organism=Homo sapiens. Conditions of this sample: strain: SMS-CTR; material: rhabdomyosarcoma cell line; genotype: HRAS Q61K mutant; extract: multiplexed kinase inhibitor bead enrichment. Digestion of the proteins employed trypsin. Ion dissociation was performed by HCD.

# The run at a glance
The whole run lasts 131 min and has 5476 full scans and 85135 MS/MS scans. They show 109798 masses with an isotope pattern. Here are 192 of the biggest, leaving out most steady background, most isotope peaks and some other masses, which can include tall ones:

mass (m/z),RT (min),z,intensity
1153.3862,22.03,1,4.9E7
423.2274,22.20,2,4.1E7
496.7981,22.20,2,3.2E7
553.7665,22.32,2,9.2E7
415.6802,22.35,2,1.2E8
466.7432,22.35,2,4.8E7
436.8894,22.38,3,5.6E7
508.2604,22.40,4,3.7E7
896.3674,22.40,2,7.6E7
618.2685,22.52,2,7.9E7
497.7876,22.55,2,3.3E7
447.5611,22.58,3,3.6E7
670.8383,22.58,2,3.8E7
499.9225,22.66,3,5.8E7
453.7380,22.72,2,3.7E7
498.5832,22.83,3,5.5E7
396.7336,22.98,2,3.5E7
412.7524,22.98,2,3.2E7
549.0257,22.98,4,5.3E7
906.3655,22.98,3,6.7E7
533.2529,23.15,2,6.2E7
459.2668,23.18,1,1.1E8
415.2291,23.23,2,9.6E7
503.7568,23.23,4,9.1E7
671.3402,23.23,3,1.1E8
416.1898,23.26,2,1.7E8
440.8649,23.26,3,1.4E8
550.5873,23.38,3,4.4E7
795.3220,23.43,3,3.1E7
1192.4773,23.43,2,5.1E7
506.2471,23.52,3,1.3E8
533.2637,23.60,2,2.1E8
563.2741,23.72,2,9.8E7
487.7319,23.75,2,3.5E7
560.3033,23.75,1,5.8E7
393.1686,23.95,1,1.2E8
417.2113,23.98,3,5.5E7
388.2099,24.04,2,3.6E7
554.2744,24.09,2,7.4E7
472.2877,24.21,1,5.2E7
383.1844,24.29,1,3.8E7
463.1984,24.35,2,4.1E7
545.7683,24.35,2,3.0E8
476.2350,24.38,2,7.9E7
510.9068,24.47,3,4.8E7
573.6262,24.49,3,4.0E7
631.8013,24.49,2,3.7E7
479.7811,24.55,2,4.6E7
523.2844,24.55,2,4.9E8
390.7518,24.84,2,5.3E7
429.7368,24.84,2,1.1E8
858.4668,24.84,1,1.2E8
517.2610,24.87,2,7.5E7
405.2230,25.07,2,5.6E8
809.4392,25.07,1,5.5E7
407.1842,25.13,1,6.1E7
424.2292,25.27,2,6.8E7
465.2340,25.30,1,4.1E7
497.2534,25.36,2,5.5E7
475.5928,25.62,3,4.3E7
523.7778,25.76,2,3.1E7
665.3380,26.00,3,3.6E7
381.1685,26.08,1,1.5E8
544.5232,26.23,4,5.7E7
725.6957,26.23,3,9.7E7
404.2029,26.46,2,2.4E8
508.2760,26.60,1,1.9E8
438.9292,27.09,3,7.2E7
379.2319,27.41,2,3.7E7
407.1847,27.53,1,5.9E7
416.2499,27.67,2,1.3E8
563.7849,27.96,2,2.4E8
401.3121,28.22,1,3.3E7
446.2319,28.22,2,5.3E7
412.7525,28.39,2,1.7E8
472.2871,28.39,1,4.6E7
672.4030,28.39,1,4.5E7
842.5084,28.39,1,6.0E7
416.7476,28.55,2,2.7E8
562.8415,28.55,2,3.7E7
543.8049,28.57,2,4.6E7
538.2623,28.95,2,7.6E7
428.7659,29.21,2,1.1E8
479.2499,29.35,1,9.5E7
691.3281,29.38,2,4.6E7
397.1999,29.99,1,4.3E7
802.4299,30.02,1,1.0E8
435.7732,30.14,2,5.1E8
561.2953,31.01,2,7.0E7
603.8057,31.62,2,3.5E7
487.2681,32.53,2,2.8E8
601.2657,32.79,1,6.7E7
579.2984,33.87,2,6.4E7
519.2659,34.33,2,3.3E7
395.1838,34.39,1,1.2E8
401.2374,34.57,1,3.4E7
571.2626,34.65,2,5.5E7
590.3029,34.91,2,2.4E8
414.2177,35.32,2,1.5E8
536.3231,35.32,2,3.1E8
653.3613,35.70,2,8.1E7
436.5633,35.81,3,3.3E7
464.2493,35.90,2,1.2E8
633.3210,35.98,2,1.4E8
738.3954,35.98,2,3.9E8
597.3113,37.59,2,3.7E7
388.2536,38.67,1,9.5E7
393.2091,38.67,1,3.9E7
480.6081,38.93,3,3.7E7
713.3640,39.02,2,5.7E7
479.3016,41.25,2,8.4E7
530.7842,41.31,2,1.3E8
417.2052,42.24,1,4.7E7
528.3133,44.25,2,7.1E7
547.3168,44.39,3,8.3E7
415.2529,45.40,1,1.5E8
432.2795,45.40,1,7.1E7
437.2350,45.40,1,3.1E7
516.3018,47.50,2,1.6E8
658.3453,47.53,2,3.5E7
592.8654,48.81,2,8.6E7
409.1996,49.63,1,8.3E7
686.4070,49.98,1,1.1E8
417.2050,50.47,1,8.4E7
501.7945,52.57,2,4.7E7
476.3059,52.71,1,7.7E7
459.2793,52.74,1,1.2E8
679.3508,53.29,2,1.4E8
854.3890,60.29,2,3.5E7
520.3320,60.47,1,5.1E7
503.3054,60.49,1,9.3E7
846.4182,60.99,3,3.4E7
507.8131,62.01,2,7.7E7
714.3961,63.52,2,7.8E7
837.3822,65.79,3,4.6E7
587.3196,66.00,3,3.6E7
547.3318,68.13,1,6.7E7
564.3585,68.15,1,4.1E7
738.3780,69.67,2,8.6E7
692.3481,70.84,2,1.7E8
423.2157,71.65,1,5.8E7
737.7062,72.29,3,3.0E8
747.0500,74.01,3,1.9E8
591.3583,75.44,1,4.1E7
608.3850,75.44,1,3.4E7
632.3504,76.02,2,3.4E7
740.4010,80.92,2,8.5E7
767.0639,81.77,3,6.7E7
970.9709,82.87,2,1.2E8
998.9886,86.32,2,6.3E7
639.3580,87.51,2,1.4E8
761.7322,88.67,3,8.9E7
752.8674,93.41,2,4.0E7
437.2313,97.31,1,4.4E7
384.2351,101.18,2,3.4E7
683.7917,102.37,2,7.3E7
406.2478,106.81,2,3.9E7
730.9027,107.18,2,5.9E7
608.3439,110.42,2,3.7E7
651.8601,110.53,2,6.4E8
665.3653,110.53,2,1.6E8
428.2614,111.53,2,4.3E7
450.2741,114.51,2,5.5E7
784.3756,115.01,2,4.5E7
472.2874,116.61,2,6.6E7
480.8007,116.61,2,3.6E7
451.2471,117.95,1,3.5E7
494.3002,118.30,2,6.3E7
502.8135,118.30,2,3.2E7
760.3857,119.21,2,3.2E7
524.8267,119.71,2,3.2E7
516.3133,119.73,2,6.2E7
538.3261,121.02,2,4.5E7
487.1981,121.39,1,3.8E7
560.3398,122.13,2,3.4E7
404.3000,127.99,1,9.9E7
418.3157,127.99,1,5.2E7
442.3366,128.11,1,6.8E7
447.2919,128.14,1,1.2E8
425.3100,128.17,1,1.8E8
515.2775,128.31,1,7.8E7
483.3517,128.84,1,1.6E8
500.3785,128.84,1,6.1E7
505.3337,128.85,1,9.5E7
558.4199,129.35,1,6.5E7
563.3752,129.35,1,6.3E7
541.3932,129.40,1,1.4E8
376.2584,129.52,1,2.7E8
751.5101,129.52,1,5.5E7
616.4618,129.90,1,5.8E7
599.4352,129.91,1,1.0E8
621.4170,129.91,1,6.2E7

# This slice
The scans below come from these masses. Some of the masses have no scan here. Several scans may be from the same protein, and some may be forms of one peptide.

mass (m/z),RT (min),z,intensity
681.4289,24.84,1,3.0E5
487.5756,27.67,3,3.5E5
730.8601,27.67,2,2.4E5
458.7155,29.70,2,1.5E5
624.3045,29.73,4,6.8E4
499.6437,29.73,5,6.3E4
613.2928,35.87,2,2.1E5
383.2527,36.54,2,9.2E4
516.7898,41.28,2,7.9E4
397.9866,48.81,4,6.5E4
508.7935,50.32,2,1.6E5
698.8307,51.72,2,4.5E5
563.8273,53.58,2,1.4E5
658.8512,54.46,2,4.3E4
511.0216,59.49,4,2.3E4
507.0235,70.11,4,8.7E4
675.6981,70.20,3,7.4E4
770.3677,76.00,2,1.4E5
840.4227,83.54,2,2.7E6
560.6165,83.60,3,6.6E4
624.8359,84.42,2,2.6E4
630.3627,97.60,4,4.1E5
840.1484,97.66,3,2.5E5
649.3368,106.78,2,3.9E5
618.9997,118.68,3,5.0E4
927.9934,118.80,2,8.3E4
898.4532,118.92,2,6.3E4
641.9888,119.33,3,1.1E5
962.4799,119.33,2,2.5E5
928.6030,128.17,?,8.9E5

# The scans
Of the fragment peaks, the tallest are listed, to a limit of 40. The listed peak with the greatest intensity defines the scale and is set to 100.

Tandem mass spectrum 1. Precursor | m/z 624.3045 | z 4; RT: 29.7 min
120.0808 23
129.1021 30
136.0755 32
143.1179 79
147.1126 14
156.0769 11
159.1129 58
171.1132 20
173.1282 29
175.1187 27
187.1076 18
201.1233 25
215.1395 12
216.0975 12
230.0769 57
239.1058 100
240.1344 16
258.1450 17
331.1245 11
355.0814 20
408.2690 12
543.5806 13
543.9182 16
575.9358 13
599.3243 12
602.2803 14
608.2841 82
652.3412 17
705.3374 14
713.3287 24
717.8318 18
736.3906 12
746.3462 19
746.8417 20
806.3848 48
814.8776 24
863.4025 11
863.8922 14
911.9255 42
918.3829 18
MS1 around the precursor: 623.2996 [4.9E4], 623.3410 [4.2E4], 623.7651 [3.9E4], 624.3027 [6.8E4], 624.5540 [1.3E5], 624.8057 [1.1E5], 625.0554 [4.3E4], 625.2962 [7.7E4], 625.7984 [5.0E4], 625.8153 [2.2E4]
Peak assignments: 608.28 (y17 3+), 143.12 (a2), 159.11 (internal SV-CO), 806.38 (b17-H2O 2+), 911.93 (y17 2+), 173.13 (internal LS-CO), 175.12 (y1), 201.12 (internal LS), 814.88 (y15 2+), 713.33 (y20 3+), 171.11 (b2), 746.84 (y14 2+ M+1), 746.35 (y14 2+), 717.83 (y13 2+), 187.11 (internal SV), 258.15 (b3), 543.92 (y15 3+ M+1), 240.13 (b3-H2O), 543.58 (y15 3+), 575.94 (y16 3+), 599.32 (y5), 736.39 (y6), 863.40 (y16 2+)
Peptide call: GLSVSIDPPHGPPGC[Carbamidomethyl]GTEHSHTVR (confidence 90%)
Source protein: LIM domain kinase 1 (LIMK1, P53667)

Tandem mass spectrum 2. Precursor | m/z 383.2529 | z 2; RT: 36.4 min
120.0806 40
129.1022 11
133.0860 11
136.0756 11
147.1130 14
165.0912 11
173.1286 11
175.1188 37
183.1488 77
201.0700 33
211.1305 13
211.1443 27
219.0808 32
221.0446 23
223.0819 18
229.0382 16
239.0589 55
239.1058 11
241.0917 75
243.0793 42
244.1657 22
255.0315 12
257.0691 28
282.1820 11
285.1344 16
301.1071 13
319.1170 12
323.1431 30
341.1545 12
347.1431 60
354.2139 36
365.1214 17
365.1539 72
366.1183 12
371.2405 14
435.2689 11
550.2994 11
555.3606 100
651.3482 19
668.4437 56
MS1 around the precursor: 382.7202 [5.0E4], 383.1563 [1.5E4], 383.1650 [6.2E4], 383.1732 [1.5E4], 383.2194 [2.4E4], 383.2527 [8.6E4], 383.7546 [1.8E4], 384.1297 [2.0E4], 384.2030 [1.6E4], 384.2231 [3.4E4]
Peak assignments: 555.36 (y5), 183.15 (a2), 668.44 (y6), 175.12 (y1), 354.21 (y3-NH3), 211.14 (b2), 371.24 (y3), 282.18 (b3)
Peptide call: PLALPVR (confidence 95%)
Source protein: Phosphatidylinositol 3-kinase catalytic subunit type 3 (PIK3C3, Q8NEB9) (or a close relative)

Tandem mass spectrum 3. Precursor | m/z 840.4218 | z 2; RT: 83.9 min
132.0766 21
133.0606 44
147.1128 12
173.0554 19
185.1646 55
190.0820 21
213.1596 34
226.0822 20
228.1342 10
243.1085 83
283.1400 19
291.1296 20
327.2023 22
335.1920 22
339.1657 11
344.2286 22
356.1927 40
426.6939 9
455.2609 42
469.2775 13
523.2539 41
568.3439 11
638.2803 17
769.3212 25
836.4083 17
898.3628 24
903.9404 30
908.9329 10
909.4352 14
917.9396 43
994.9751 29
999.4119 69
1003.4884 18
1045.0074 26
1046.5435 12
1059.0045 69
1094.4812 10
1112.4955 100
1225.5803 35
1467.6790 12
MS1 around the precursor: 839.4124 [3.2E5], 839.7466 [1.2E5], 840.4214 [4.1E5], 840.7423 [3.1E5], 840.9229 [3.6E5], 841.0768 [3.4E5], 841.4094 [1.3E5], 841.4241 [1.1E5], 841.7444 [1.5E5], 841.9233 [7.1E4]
Peak assignments: 1112.50 (y10), 243.11 (internal NQ), 999.41 (y9), 185.16 (a2), 455.26 (b4), 523.25 (y5), 356.19 (internal INQ), 1225.58 (y11), 213.16 (b2), 769.32 (y7), 898.36 (y8), 327.20 (b3), 335.19 (y3), 173.06 (internal DG), 638.28 (y6), 469.28 (internal INQI), 147.11 (y1), 1467.68 (y13), 568.34 (b5), 228.13 (internal IN), 1094.48 (y10-H2O)
Peptide call: VINQILTEMDGMSTK (confidence 99%)
Source protein: Transitional endoplasmic reticulum ATPase (VCP, P55072)

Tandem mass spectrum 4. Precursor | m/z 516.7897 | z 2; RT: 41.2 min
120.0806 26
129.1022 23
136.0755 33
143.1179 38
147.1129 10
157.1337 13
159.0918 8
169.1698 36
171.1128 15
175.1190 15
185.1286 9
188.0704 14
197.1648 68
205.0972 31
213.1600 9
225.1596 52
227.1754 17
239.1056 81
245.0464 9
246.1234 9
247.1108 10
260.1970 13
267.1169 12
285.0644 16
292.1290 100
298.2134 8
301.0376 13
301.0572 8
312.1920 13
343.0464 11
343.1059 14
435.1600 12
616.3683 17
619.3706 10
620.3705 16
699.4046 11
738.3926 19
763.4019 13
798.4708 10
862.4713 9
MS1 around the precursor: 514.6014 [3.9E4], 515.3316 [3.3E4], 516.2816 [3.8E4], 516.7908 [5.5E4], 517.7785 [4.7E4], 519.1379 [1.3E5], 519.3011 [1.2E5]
Peak assignments: 143.12 (a2), 129.10 (y1-H2O), 616.37 (y6), 171.11 (b2), 260.20 (y2), 763.40 (y7), 699.40 (y7-CH4SO), 147.11 (y1), 798.47 (y8-CH4SO), 862.47 (y8)
Peptide call: GLVM[Oxidation]VAGELK (confidence 90%)
Source protein: LIM domain kinase 1 (LIMK1, P53667)

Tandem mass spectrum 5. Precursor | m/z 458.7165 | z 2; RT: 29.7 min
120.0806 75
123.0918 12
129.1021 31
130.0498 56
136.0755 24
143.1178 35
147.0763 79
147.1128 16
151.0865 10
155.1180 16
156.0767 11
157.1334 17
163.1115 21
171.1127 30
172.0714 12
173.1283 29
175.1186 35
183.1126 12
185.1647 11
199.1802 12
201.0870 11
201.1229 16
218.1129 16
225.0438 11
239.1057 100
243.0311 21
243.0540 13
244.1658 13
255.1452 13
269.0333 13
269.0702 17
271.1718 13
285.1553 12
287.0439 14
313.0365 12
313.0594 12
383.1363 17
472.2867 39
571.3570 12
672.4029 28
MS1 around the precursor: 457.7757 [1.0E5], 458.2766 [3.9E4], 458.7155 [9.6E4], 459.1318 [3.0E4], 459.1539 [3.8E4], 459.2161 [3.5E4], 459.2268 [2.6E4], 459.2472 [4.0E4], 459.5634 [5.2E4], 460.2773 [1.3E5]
Peak assignments: 147.08 (y1), 120.08 (imm. F), 130.05 (y1-NH3), 136.08 (imm. Y), 218.11 (y2), 201.09 (y2-NH3)
Peptide call: KYEMFAQ (confidence 45%)
Source protein: Transitional endoplasmic reticulum ATPase (VCP, P55072), if the peptide is right

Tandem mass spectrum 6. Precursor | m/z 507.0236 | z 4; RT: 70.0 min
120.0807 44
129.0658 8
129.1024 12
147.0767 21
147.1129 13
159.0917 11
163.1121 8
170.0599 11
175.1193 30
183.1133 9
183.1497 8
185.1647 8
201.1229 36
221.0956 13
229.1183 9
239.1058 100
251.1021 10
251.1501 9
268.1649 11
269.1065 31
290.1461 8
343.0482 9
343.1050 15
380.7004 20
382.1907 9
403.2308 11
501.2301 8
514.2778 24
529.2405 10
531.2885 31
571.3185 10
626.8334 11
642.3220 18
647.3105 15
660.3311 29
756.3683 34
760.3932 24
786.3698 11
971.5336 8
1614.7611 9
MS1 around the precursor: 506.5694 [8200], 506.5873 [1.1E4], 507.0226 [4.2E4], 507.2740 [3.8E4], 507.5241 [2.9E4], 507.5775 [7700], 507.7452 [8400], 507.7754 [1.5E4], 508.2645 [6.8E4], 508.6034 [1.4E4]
Peak assignments: 531.29 (y4), 269.11 (b2), 175.12 (y1), 660.33 (y5), 514.28 (b10 2+), 760.39 (b7), 380.70 (b7 2+), 642.32 (y5-H2O), 647.31 (b6), 403.23 (y3), 268.16 (internal PLG), 626.83 (b12 2+), 382.19 (b3), 290.15 (y2)
Peptide call: MHLAGHLPLGPQLEQLDR (confidence 99%)
Source protein: LIM domain kinase 1 (LIMK1, P53667)

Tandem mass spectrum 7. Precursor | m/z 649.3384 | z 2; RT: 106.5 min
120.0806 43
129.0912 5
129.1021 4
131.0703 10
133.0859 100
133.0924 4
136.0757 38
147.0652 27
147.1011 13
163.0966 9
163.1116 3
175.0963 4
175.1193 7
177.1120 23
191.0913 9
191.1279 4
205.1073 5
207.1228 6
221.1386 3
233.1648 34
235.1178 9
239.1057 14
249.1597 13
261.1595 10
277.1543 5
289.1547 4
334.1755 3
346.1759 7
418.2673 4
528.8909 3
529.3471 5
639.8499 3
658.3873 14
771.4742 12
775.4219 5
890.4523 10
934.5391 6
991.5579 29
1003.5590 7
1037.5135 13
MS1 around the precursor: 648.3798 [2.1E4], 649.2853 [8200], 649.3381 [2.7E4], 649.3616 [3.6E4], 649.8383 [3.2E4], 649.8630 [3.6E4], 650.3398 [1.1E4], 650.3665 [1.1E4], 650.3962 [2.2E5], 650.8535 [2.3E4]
Peak assignments: 120.08 (imm. F), 233.16 (a2), 1037.51 (y9), 261.16 (b2), 890.45 (y8), 775.42 (y7), 418.27 (y4), 129.10 (y1-H2O)
Peptide call: LFFDELDSIAK (confidence 80%)
Source protein: Transitional endoplasmic reticulum ATPase (VCP, P55072), if the peptide is right

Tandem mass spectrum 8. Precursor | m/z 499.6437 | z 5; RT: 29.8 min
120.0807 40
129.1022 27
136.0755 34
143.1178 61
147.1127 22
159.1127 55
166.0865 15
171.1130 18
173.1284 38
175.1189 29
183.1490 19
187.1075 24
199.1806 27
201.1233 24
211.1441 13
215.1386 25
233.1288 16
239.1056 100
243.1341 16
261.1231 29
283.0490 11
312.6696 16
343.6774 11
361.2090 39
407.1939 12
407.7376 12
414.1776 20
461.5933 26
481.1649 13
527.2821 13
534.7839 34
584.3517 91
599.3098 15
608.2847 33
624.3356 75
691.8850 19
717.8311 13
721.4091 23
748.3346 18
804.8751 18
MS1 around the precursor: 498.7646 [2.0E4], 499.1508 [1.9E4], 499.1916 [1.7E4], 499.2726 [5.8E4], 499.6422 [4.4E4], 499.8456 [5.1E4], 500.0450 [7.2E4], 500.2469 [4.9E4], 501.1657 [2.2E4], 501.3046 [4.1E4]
The same neutral mass as scan 1, in a different charge state and at about the same time. The peaks in common include that scan's b2, y1, y13 2+ and y17 3+.
Peak assignments: 143.12 (a2), 608.28 (y17 3+), 175.12 (y1), 171.11 (b2), 717.83 (y13 2+)
Peptide call: GLSVSIDPPHGPPGC[Carbamidomethyl]GTEHSHTVR (confidence 60%)
Source protein: LIM domain kinase 1 (LIMK1, P53667), if the peptide is right

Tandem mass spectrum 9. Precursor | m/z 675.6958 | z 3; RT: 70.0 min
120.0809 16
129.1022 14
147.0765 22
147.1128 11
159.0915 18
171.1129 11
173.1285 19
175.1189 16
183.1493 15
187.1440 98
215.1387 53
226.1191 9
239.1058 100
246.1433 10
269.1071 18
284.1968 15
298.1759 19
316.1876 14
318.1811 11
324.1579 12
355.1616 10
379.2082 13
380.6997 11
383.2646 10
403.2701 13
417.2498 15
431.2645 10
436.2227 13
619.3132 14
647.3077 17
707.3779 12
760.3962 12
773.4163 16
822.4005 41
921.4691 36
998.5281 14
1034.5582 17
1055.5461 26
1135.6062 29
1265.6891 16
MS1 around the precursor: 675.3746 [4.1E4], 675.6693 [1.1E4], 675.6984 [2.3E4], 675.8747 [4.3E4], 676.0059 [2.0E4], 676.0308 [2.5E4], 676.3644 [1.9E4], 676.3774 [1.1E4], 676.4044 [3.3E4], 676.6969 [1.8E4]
The same neutral mass as scan 6, in a different charge state and at about the same time. The peaks in common include that scan's b2, b6, b7, b7 2+ and y1.
Peak assignments: 1055.55 (y9), 269.11 (b2), 647.31 (b6), 773.42 (y6), 1265.69 (y11), 175.12 (y1), 998.53 (y8), 619.31 (a6), 760.40 (b7), 324.16 (b6 2+), 380.70 (b7 2+)
Peptide call: MHLAGHLPLGPQLEQLDR (confidence 90%)
Source protein: LIM domain kinase 1 (LIMK1, P53667)
Likely interfering peptide: TLTIVDTGIGMTK [z=2] - 147.11 (y1), 215.14 (b2), 316.19 (b3), 436.22 (y4), 707.38 (y7), 822.40 (y8), 921.47 (y9), 1034.56 (y10), 1135.61 (y11)

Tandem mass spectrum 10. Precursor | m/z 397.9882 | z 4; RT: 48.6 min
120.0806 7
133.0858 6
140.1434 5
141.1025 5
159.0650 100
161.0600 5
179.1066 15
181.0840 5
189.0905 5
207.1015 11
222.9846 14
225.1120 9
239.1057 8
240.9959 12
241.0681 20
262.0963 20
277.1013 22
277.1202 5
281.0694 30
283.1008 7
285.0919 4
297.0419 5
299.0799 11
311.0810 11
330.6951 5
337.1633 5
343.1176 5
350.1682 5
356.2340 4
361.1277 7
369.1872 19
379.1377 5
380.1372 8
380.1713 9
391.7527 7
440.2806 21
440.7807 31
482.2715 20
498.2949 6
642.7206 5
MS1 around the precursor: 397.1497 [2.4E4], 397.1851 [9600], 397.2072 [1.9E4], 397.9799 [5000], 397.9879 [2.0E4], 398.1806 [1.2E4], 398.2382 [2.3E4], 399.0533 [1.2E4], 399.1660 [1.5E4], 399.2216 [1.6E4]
Peak assignments: 440.28 (y8 2+), 482.27 (b4), 369.19 (b3), 391.75 (y7 2+), 356.23 (y6 2+)
Peptide call: RPDIIDPAILRPGR (confidence 70%) or RPDLLDPALLRPGR (confidence 10%) or RPDILDPALLRPGR (confidence 5%)
Leucine and isoleucine cannot be told apart here.
Source protein: Transitional endoplasmic reticulum ATPase (VCP, P55072) (or a close relative)

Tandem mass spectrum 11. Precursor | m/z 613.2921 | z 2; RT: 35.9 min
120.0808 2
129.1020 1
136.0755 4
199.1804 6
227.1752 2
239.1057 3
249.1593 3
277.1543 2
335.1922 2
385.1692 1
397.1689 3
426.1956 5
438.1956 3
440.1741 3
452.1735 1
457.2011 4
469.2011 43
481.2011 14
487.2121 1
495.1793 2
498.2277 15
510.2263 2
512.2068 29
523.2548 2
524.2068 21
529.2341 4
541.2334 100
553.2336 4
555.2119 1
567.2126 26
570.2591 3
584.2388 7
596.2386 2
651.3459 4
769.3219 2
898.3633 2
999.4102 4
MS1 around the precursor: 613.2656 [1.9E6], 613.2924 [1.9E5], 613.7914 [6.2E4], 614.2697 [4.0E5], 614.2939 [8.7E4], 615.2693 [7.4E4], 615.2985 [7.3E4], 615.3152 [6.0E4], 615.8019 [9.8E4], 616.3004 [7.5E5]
Relative to scan 3, this peptide measures about 454.26 Da lighter. Shared peaks include scan 3's y3, y5, y7, y8 and y9.
Peak assignments: 199.18 (a2), 999.41 (y9), 769.32 (y7), 227.18 (b2), 523.25 (y5), 335.19 (y3), 898.36 (y8), 129.10 (y1-H2O)
Peptide call: ILTEMDGMSTK (confidence 90%)
Source protein: Transitional endoplasmic reticulum ATPase (VCP, P55072)

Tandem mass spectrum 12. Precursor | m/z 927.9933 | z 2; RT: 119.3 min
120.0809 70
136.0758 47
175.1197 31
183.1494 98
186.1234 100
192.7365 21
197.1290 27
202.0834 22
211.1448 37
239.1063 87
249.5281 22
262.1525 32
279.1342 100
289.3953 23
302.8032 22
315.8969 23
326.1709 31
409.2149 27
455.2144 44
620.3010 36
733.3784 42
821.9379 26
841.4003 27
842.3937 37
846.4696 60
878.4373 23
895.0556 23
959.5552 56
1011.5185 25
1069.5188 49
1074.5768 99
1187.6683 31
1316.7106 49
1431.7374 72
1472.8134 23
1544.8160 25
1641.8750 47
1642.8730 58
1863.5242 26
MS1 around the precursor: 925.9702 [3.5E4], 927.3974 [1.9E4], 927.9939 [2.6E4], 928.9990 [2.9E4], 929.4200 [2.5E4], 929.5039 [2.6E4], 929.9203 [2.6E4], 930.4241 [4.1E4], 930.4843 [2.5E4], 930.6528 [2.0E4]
Peak assignments: 186.12 (a2), 1074.58 (y9), 183.15 (internal PL-CO), 1431.74 (y12), 846.47 (y7), 1642.87 (y14 M+1), 959.56 (y8), 1316.71 (y11), 1641.88 (y14), 455.21 (internal PLDE), 211.14 (internal PL), 620.30 (y5), 262.15 (y2), 326.17 (internal PLD), 175.12 (y1), 1187.67 (y10), 197.13 (internal VP), 1544.82 (y13)
Peptide call: NVPLDEIDLLIQETSR (confidence 99%)
Source protein: LIM domain kinase 1 (LIMK1, P53667)

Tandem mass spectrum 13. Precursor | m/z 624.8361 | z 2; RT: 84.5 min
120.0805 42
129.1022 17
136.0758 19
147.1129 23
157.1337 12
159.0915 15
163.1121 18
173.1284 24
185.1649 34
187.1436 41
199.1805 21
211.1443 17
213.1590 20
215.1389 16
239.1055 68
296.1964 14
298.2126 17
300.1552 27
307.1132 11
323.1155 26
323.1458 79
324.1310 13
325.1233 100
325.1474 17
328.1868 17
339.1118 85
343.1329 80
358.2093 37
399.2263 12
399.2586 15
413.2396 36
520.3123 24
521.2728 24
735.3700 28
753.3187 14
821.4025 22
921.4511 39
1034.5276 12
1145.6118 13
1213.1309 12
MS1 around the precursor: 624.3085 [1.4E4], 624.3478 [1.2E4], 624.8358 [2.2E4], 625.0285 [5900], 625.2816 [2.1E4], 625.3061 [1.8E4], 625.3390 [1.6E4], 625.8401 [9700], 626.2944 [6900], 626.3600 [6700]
Peak assignments: 187.14 (a2), 921.45 (y8), 358.21 (y4), 735.37 (y7), 521.27 (y5), 147.11 (y1), 136.08 (imm. Y), 129.10 (y1-H2O), 215.14 (b2), 159.09 (imm. W), 1034.53 (y9)
Peptide call: LTIWDVYGPGK (confidence 99%)
Source protein: Phosphatidylinositol 3-kinase catalytic subunit type 3 (PIK3C3, Q8NEB9)

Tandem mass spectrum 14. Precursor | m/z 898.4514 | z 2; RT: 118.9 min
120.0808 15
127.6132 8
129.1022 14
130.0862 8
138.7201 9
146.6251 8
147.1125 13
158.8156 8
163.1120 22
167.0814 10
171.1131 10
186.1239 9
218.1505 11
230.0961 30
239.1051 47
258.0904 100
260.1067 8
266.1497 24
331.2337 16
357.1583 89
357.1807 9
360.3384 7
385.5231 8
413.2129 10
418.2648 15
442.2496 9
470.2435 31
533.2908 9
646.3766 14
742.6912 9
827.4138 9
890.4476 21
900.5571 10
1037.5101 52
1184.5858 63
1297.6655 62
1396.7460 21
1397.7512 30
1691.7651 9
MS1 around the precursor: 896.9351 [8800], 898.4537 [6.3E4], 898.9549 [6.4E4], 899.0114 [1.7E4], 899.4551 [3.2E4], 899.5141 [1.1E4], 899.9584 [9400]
Peak assignments: 357.16 (internal PC[Carbamidomethyl]V), 1184.59 (y10), 1297.67 (y11), 1037.51 (y9), 470.24 (internal PC[Carbamidomethyl]VL), 1397.75 (y12 M+1), 1396.75 (y12), 890.45 (y8), 331.23 (y3), 120.08 (imm. F), 418.26 (y4), 129.10 (y1-H2O), 646.38 (y6), 147.11 (y1), 218.15 (y2), 533.29 (y5), 827.41 (y14 2+), 130.09 (y1-NH3)
Peptide call: AAPC[Carbamidomethyl]VLFFDELDSIAK (confidence 99%)
Source protein: Transitional endoplasmic reticulum ATPase (VCP, P55072)

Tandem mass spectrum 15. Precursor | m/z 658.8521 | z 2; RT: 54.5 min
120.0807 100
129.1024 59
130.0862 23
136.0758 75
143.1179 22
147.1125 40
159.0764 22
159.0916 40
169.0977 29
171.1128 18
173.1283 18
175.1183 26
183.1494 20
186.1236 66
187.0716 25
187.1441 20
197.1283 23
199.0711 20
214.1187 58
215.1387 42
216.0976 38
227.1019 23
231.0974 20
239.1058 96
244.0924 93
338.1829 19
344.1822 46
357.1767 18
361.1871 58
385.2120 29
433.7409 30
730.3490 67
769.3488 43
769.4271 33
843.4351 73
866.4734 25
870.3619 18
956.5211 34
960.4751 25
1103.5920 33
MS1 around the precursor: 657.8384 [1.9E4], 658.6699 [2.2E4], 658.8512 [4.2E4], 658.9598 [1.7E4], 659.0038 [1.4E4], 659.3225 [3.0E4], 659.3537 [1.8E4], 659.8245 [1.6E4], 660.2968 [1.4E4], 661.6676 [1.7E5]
Peak assignments: 120.08 (imm. F), 843.44 (y8), 730.35 (y7), 186.12 (a2), 361.19 (b3), 214.12 (b2), 956.52 (y9), 1103.59 (y10), 231.10 (y2)
Peptide call: NVFIIGATNRPD (confidence 90%)
Source protein: Transitional endoplasmic reticulum ATPase (VCP, P55072)

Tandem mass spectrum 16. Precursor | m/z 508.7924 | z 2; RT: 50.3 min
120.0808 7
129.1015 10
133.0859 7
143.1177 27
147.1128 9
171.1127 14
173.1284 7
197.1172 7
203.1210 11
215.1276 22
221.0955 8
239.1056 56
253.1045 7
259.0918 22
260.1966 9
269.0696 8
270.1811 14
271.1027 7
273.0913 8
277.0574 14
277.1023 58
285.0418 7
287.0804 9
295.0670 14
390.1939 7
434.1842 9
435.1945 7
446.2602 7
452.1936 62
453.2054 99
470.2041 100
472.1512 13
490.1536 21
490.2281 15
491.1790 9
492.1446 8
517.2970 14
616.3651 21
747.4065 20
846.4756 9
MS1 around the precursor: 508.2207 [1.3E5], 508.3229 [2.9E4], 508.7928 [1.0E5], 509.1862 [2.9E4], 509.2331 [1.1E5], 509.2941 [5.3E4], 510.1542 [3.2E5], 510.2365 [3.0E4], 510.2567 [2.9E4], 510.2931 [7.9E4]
Against scan 4, the neutral mass is about 15.99 Da lighter. The peaks in common include scan 4's b2, y1, y2 and y6. Shifted by that mass: that scan's y7 to 747.41, y8 to 846.48.
Peak assignments: 143.12 (a2), 616.37 (y6), 747.41 (y7), 517.30 (y5), 171.11 (b2), 270.18 (b3), 129.10 (y1-H2O), 147.11 (y1), 260.20 (y2), 846.48 (y8), 446.26 (y4)
Peptide call: GLVMVAGELK (confidence 99%)
Source protein: LIM domain kinase 1 (LIMK1, P53667)

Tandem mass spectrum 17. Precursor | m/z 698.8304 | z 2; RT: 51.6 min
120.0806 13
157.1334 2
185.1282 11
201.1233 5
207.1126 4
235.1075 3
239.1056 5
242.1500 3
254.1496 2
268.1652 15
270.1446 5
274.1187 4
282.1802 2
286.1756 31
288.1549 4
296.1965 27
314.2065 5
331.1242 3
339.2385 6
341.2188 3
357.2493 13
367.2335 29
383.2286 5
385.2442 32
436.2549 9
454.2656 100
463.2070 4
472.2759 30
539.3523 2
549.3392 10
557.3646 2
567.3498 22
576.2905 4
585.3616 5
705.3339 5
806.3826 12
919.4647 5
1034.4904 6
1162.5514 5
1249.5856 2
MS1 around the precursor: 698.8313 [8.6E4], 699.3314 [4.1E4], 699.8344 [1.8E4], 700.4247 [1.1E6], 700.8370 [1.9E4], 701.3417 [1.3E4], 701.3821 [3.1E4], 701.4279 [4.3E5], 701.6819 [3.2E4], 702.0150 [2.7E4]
Peak assignments: 120.08 (imm. F), 806.38 (y6), 1034.49 (y8), 1162.55 (y10), 705.33 (y5), 919.46 (y7), 207.11 (a2), 274.12 (b3-H2O), 463.21 (y3), 576.29 (y4), 235.11 (b2), 1249.59 (y11)
Peptide call: FSGADLTEIC[Carbamidomethyl]QR (confidence 90%)
Source protein: Transitional endoplasmic reticulum ATPase (VCP, P55072)

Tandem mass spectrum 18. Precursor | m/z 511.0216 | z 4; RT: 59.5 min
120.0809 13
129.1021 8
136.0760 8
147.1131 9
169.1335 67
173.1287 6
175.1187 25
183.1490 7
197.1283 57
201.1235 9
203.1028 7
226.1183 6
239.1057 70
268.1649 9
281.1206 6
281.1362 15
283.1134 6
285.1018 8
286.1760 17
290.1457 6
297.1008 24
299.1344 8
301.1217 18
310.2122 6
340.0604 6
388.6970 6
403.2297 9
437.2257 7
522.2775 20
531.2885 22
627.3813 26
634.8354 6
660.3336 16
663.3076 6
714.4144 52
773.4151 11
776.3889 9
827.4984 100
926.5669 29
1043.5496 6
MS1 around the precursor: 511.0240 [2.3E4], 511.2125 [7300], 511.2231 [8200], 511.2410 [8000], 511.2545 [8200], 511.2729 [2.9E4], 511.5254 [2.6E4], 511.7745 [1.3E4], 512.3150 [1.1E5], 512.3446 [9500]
Relative to scan 9, the neutral mass is about 15.99 Da heavier. The peaks in common include scan 9's y1 and y6. Moved by the same mass, divided by the ion's charge: that scan's b2 to 285.10, b6 to 663.31, b7 to 776.39, b7 2+ to 388.70.
Peak assignments: 175.12 (y1), 531.29 (y4), 522.28 (b10 2+), 660.33 (y5), 773.42 (y6), 776.39 (b7), 268.16 (internal PLG), 403.23 (y3), 285.10 (b2), 437.23 (b8 2+), 663.31 (b6), 290.15 (y2), 1043.55 (b10), 634.84 (b12 2+), 388.70 (b7 2+)
Peptide call: M[Oxidation]HLAGHLPLGPQLEQLDR (confidence 99%)
Source protein: LIM domain kinase 1 (LIMK1, P53667)

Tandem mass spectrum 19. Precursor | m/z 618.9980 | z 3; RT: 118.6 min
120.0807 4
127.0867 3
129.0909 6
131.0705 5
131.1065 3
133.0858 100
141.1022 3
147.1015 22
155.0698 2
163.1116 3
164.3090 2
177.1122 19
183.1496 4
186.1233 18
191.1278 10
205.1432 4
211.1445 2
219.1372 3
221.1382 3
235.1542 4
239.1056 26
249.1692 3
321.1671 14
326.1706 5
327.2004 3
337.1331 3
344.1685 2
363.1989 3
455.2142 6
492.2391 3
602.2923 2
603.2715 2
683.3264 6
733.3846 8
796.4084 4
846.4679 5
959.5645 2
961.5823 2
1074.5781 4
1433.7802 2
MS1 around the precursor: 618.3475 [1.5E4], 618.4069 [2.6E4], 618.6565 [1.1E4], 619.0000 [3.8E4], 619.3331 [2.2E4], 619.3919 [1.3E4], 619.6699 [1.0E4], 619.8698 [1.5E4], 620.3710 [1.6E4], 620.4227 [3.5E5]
Peak assignments: 186.12 (a2), 733.38 (y6), 846.47 (y7), 1074.58 (y9), 363.20 (y3), 492.24 (y4), 603.27 (y5-NH3), 602.29 (y5-H2O)
Peptide call: NVPLDEIDLLIQETSR (confidence 90%)
Source protein: LIM domain kinase 1 (LIMK1, P53667)

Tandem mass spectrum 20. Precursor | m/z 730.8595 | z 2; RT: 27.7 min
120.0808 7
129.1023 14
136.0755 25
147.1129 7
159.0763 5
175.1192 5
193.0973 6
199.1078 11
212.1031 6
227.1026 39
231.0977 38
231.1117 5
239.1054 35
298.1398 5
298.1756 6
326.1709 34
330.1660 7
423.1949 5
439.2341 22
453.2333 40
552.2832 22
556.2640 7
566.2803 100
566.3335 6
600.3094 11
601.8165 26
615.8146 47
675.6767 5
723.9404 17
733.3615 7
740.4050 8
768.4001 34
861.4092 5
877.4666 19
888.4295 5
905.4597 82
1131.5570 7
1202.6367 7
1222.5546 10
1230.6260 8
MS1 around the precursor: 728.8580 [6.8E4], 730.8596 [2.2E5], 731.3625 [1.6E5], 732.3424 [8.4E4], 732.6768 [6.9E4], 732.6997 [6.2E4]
Peak assignments: 566.28 (b11 2+), 905.46 (b9), 615.81 (b12 2+), 453.23 (b9 2+), 227.10 (internal PE), 231.10 (y2), 326.17 (internal PEV), 768.40 (b8), 877.47 (a9), 600.31 (b6), 199.11 (internal PE-CO), 740.41 (a8), 1230.63 (b12), 330.17 (y3), 556.26 (y5), 1131.56 (b11), 888.43 (b9-NH3), 861.41 (y8)
Peptide call: RGESGLPAHPEVPD (confidence 90%)
Source protein: LIM domain kinase 1 (LIMK1, P53667)

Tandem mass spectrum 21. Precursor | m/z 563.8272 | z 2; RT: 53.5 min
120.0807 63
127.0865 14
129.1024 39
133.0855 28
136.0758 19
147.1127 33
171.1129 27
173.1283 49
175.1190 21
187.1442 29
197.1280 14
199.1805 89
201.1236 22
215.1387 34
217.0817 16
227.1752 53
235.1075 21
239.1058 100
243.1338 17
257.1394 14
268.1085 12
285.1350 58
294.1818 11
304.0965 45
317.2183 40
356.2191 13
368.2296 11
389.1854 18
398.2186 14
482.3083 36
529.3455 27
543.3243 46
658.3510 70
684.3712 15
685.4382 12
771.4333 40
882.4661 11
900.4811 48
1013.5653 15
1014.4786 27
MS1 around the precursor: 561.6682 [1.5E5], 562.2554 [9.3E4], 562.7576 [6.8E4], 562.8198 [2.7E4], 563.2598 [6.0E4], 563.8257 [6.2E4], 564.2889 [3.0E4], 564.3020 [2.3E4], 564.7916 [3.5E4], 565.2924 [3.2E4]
Peak assignments: 199.18 (a2), 658.35 (y6), 227.18 (b2), 900.48 (y8), 543.32 (y5), 771.43 (y7), 175.12 (y1), 1013.57 (y9), 356.22 (b3), 368.23 (y3-NH3), 882.47 (y8-H2O)
Peptide call: ILEIN[Deamidated]GTPIR (confidence 99%)
Source protein: LIM domain kinase 1 (LIMK1, P53667)

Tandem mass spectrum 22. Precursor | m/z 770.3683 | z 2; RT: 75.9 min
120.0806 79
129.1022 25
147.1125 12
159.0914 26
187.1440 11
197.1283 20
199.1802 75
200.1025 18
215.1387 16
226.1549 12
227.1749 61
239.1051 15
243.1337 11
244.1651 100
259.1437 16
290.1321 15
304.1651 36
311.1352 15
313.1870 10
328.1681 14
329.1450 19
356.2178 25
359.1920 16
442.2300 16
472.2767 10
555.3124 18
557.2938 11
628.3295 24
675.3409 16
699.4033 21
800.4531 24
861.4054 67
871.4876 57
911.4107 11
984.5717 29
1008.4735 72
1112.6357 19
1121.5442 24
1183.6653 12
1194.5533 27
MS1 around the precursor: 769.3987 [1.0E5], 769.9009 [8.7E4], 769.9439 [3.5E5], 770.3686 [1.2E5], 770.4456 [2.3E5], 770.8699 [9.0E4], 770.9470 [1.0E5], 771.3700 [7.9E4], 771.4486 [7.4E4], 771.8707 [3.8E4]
Peak assignments: 120.08 (imm. F), 1008.47 (y9), 861.41 (y8), 1194.55 (y10), 159.09 (imm. W), 197.13 (b2-H2O), 215.14 (b2), 675.34 (y6), 328.17 (b3-H2O), 187.14 (a2)
Peptide call: LTMWFGESEANVR (confidence 90%)
Source protein: Transitional endoplasmic reticulum ATPase (VCP, P55072)

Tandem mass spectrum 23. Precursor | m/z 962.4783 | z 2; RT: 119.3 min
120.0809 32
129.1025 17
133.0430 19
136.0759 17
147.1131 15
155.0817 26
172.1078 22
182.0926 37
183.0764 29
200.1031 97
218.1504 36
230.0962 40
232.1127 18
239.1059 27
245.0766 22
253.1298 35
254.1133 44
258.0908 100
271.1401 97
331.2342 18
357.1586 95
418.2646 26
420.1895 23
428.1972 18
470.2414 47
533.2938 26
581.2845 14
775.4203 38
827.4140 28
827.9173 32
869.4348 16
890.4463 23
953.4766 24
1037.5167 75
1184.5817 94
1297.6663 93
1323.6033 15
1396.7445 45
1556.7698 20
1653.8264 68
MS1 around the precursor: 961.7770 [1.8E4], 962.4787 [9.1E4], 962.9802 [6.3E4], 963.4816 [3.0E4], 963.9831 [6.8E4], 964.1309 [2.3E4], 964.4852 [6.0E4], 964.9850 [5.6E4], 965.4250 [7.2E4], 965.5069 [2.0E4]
Compared with scan 14, the neutral mass is about 128.05 Da heavier. Recurring here: that scan's y4, y5, y8, y9, y10, y11, y12 and y14 2+.
Peak assignments: 258.09 (internal PC[Carbamidomethyl]), 200.10 (b2), 271.14 (b3), 357.16 (internal PC[Carbamidomethyl]V), 1184.58 (y10), 1297.67 (y11), 1037.52 (y9), 1653.83 (y14), 470.24 (internal PC[Carbamidomethyl]VL), 1396.74 (y12), 254.11 (b3-NH3), 230.10 (internal PC[Carbamidomethyl]-CO), 775.42 (y7), 182.09 (b2-H2O), 218.15 (y2), 253.13 (b3-H2O), 120.08 (imm. F), 827.92 (y14 2+ M+1), 183.08 (b2-NH3), 827.41 (y14 2+), 533.29 (y5), 418.26 (y4), 953.48 (precursor-H2O 2+), 890.45 (y8), 172.11 (a2), 245.08 (internal DE), 1556.77 (y13), 133.04 (imm. C(cam)), 331.23 (y3), 428.20 (internal APC[Carbamidomethyl]V), 129.10 (y1-H2O), 869.43 (b8-H2O), 147.11 (y1)
Peptide call: QAAPC[Carbamidomethyl]VLFFDELDSIAK (confidence 99%)
Source protein: Transitional endoplasmic reticulum ATPase (VCP, P55072)

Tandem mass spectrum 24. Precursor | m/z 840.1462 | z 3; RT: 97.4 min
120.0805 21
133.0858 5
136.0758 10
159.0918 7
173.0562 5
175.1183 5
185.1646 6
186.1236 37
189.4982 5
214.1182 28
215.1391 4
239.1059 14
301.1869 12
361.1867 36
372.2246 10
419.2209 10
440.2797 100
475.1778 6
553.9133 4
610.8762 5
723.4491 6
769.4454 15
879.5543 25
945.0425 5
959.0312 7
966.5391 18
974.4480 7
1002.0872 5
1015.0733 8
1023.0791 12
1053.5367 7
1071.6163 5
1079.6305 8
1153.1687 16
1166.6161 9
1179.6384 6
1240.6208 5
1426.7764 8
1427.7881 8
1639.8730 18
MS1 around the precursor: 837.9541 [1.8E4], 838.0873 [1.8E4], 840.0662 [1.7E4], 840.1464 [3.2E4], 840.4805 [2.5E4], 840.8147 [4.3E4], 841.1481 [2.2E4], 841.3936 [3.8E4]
Peak assignments: 440.28 (y8 2+), 186.12 (a2), 361.19 (b3), 214.12 (b2), 879.55 (y8), 120.08 (imm. F), 966.54 (y18 2+), 1639.87 (b15), 1153.17 (y21 2+), 1023.08 (y19 2+), 1166.62 (b11-NH3), 1079.63 (y20 2+), 610.88 (y11 2+), 175.12 (y1)
Peptide call: NVFIIGATNRPDIIDPAILRPGR (confidence 90%)
Source protein: Transitional endoplasmic reticulum ATPase (VCP, P55072)

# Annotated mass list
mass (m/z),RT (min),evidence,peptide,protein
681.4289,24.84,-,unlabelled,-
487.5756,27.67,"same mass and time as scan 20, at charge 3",RGESGLPAHPEVPD,LIMK1
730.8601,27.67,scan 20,RGESGLPAHPEVPD,LIMK1
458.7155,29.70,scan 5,KYEMFAQ (only a guess),"VCP, if the peptide is right"
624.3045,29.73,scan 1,GLSVSIDPPHGPPGC[Carbamidomethyl]GTEHSHTVR,LIMK1
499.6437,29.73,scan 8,GLSVSIDPPHGPPGC[Carbamidomethyl]GTEHSHTVR (uncertain),"LIMK1, if the peptide is right"
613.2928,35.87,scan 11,ILTEMDGMSTK,VCP
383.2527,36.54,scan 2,PLALPVR,PIK3C3 (or a close relative)
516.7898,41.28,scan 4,GLVM[Oxidation]VAGELK,LIMK1
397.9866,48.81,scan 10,RPDIIDPAILRPGR (I or L uncertain),VCP (or a close relative)
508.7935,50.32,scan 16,GLVMVAGELK,LIMK1
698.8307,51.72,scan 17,FSGADLTEIC[Carbamidomethyl]QR,VCP
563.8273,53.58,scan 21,ILEIN[Deamidated]GTPIR,LIMK1
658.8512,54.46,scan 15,NVFIIGATNRPD,VCP
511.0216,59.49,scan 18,M[Oxidation]HLAGHLPLGPQLEQLDR,LIMK1
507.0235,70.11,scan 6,MHLAGHLPLGPQLEQLDR,LIMK1
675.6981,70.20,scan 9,MHLAGHLPLGPQLEQLDR,LIMK1
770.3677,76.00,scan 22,LTMWFGESEANVR,VCP
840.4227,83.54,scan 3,VINQILTEMDGMSTK,VCP
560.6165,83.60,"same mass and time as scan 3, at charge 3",VINQILTEMDGMSTK,VCP
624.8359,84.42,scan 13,LTIWDVYGPGK,PIK3C3
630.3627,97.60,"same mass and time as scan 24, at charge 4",NVFIIGATNRPDIIDPAILRPGR,VCP
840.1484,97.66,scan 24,NVFIIGATNRPDIIDPAILRPGR,VCP
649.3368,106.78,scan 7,LFFDELDSIAK (uncertain),"VCP, if the peptide is right"
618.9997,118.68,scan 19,NVPLDEIDLLIQETSR,LIMK1
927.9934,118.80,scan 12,NVPLDEIDLLIQETSR,LIMK1
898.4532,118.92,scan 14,AAPC[Carbamidomethyl]VLFFDELDSIAK,VCP
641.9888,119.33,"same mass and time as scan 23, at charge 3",QAAPC[Carbamidomethyl]VLFFDELDSIAK,VCP
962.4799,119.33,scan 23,QAAPC[Carbamidomethyl]VLFFDELDSIAK,VCP
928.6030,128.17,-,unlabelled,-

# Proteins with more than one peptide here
- Scans 1, 4, 6, 9, 12, 16, 18, 19, 20 and 21: 6 peptides of LIM domain kinase 1 (LIMK1, P53667). These scans cover residues 94-103, 177-200, 223-248, 609-626 and 634-647 of its 647 residues. Scan 8 may belong here too.
- Scans 2 and 13: 2 peptides of Phosphatidylinositol 3-kinase catalytic subunit type 3 (PIK3C3, Q8NEB9). These scans cover residues 69-75 and 108-118 of its 887 residues. 1 of the peptides could also come from a close relative.
- Scans 3, 10, 11, 14, 15, 17, 22, 23 and 24: 9 peptides of Transitional endoplasmic reticulum ATPase (VCP, P55072). These scans cover residues 548-560, 568-584, 600-614, 616-638 and 682-693 of its 806 residues. 1 of the peptides could also come from a close relative. Scans 5 and 7 may belong here too.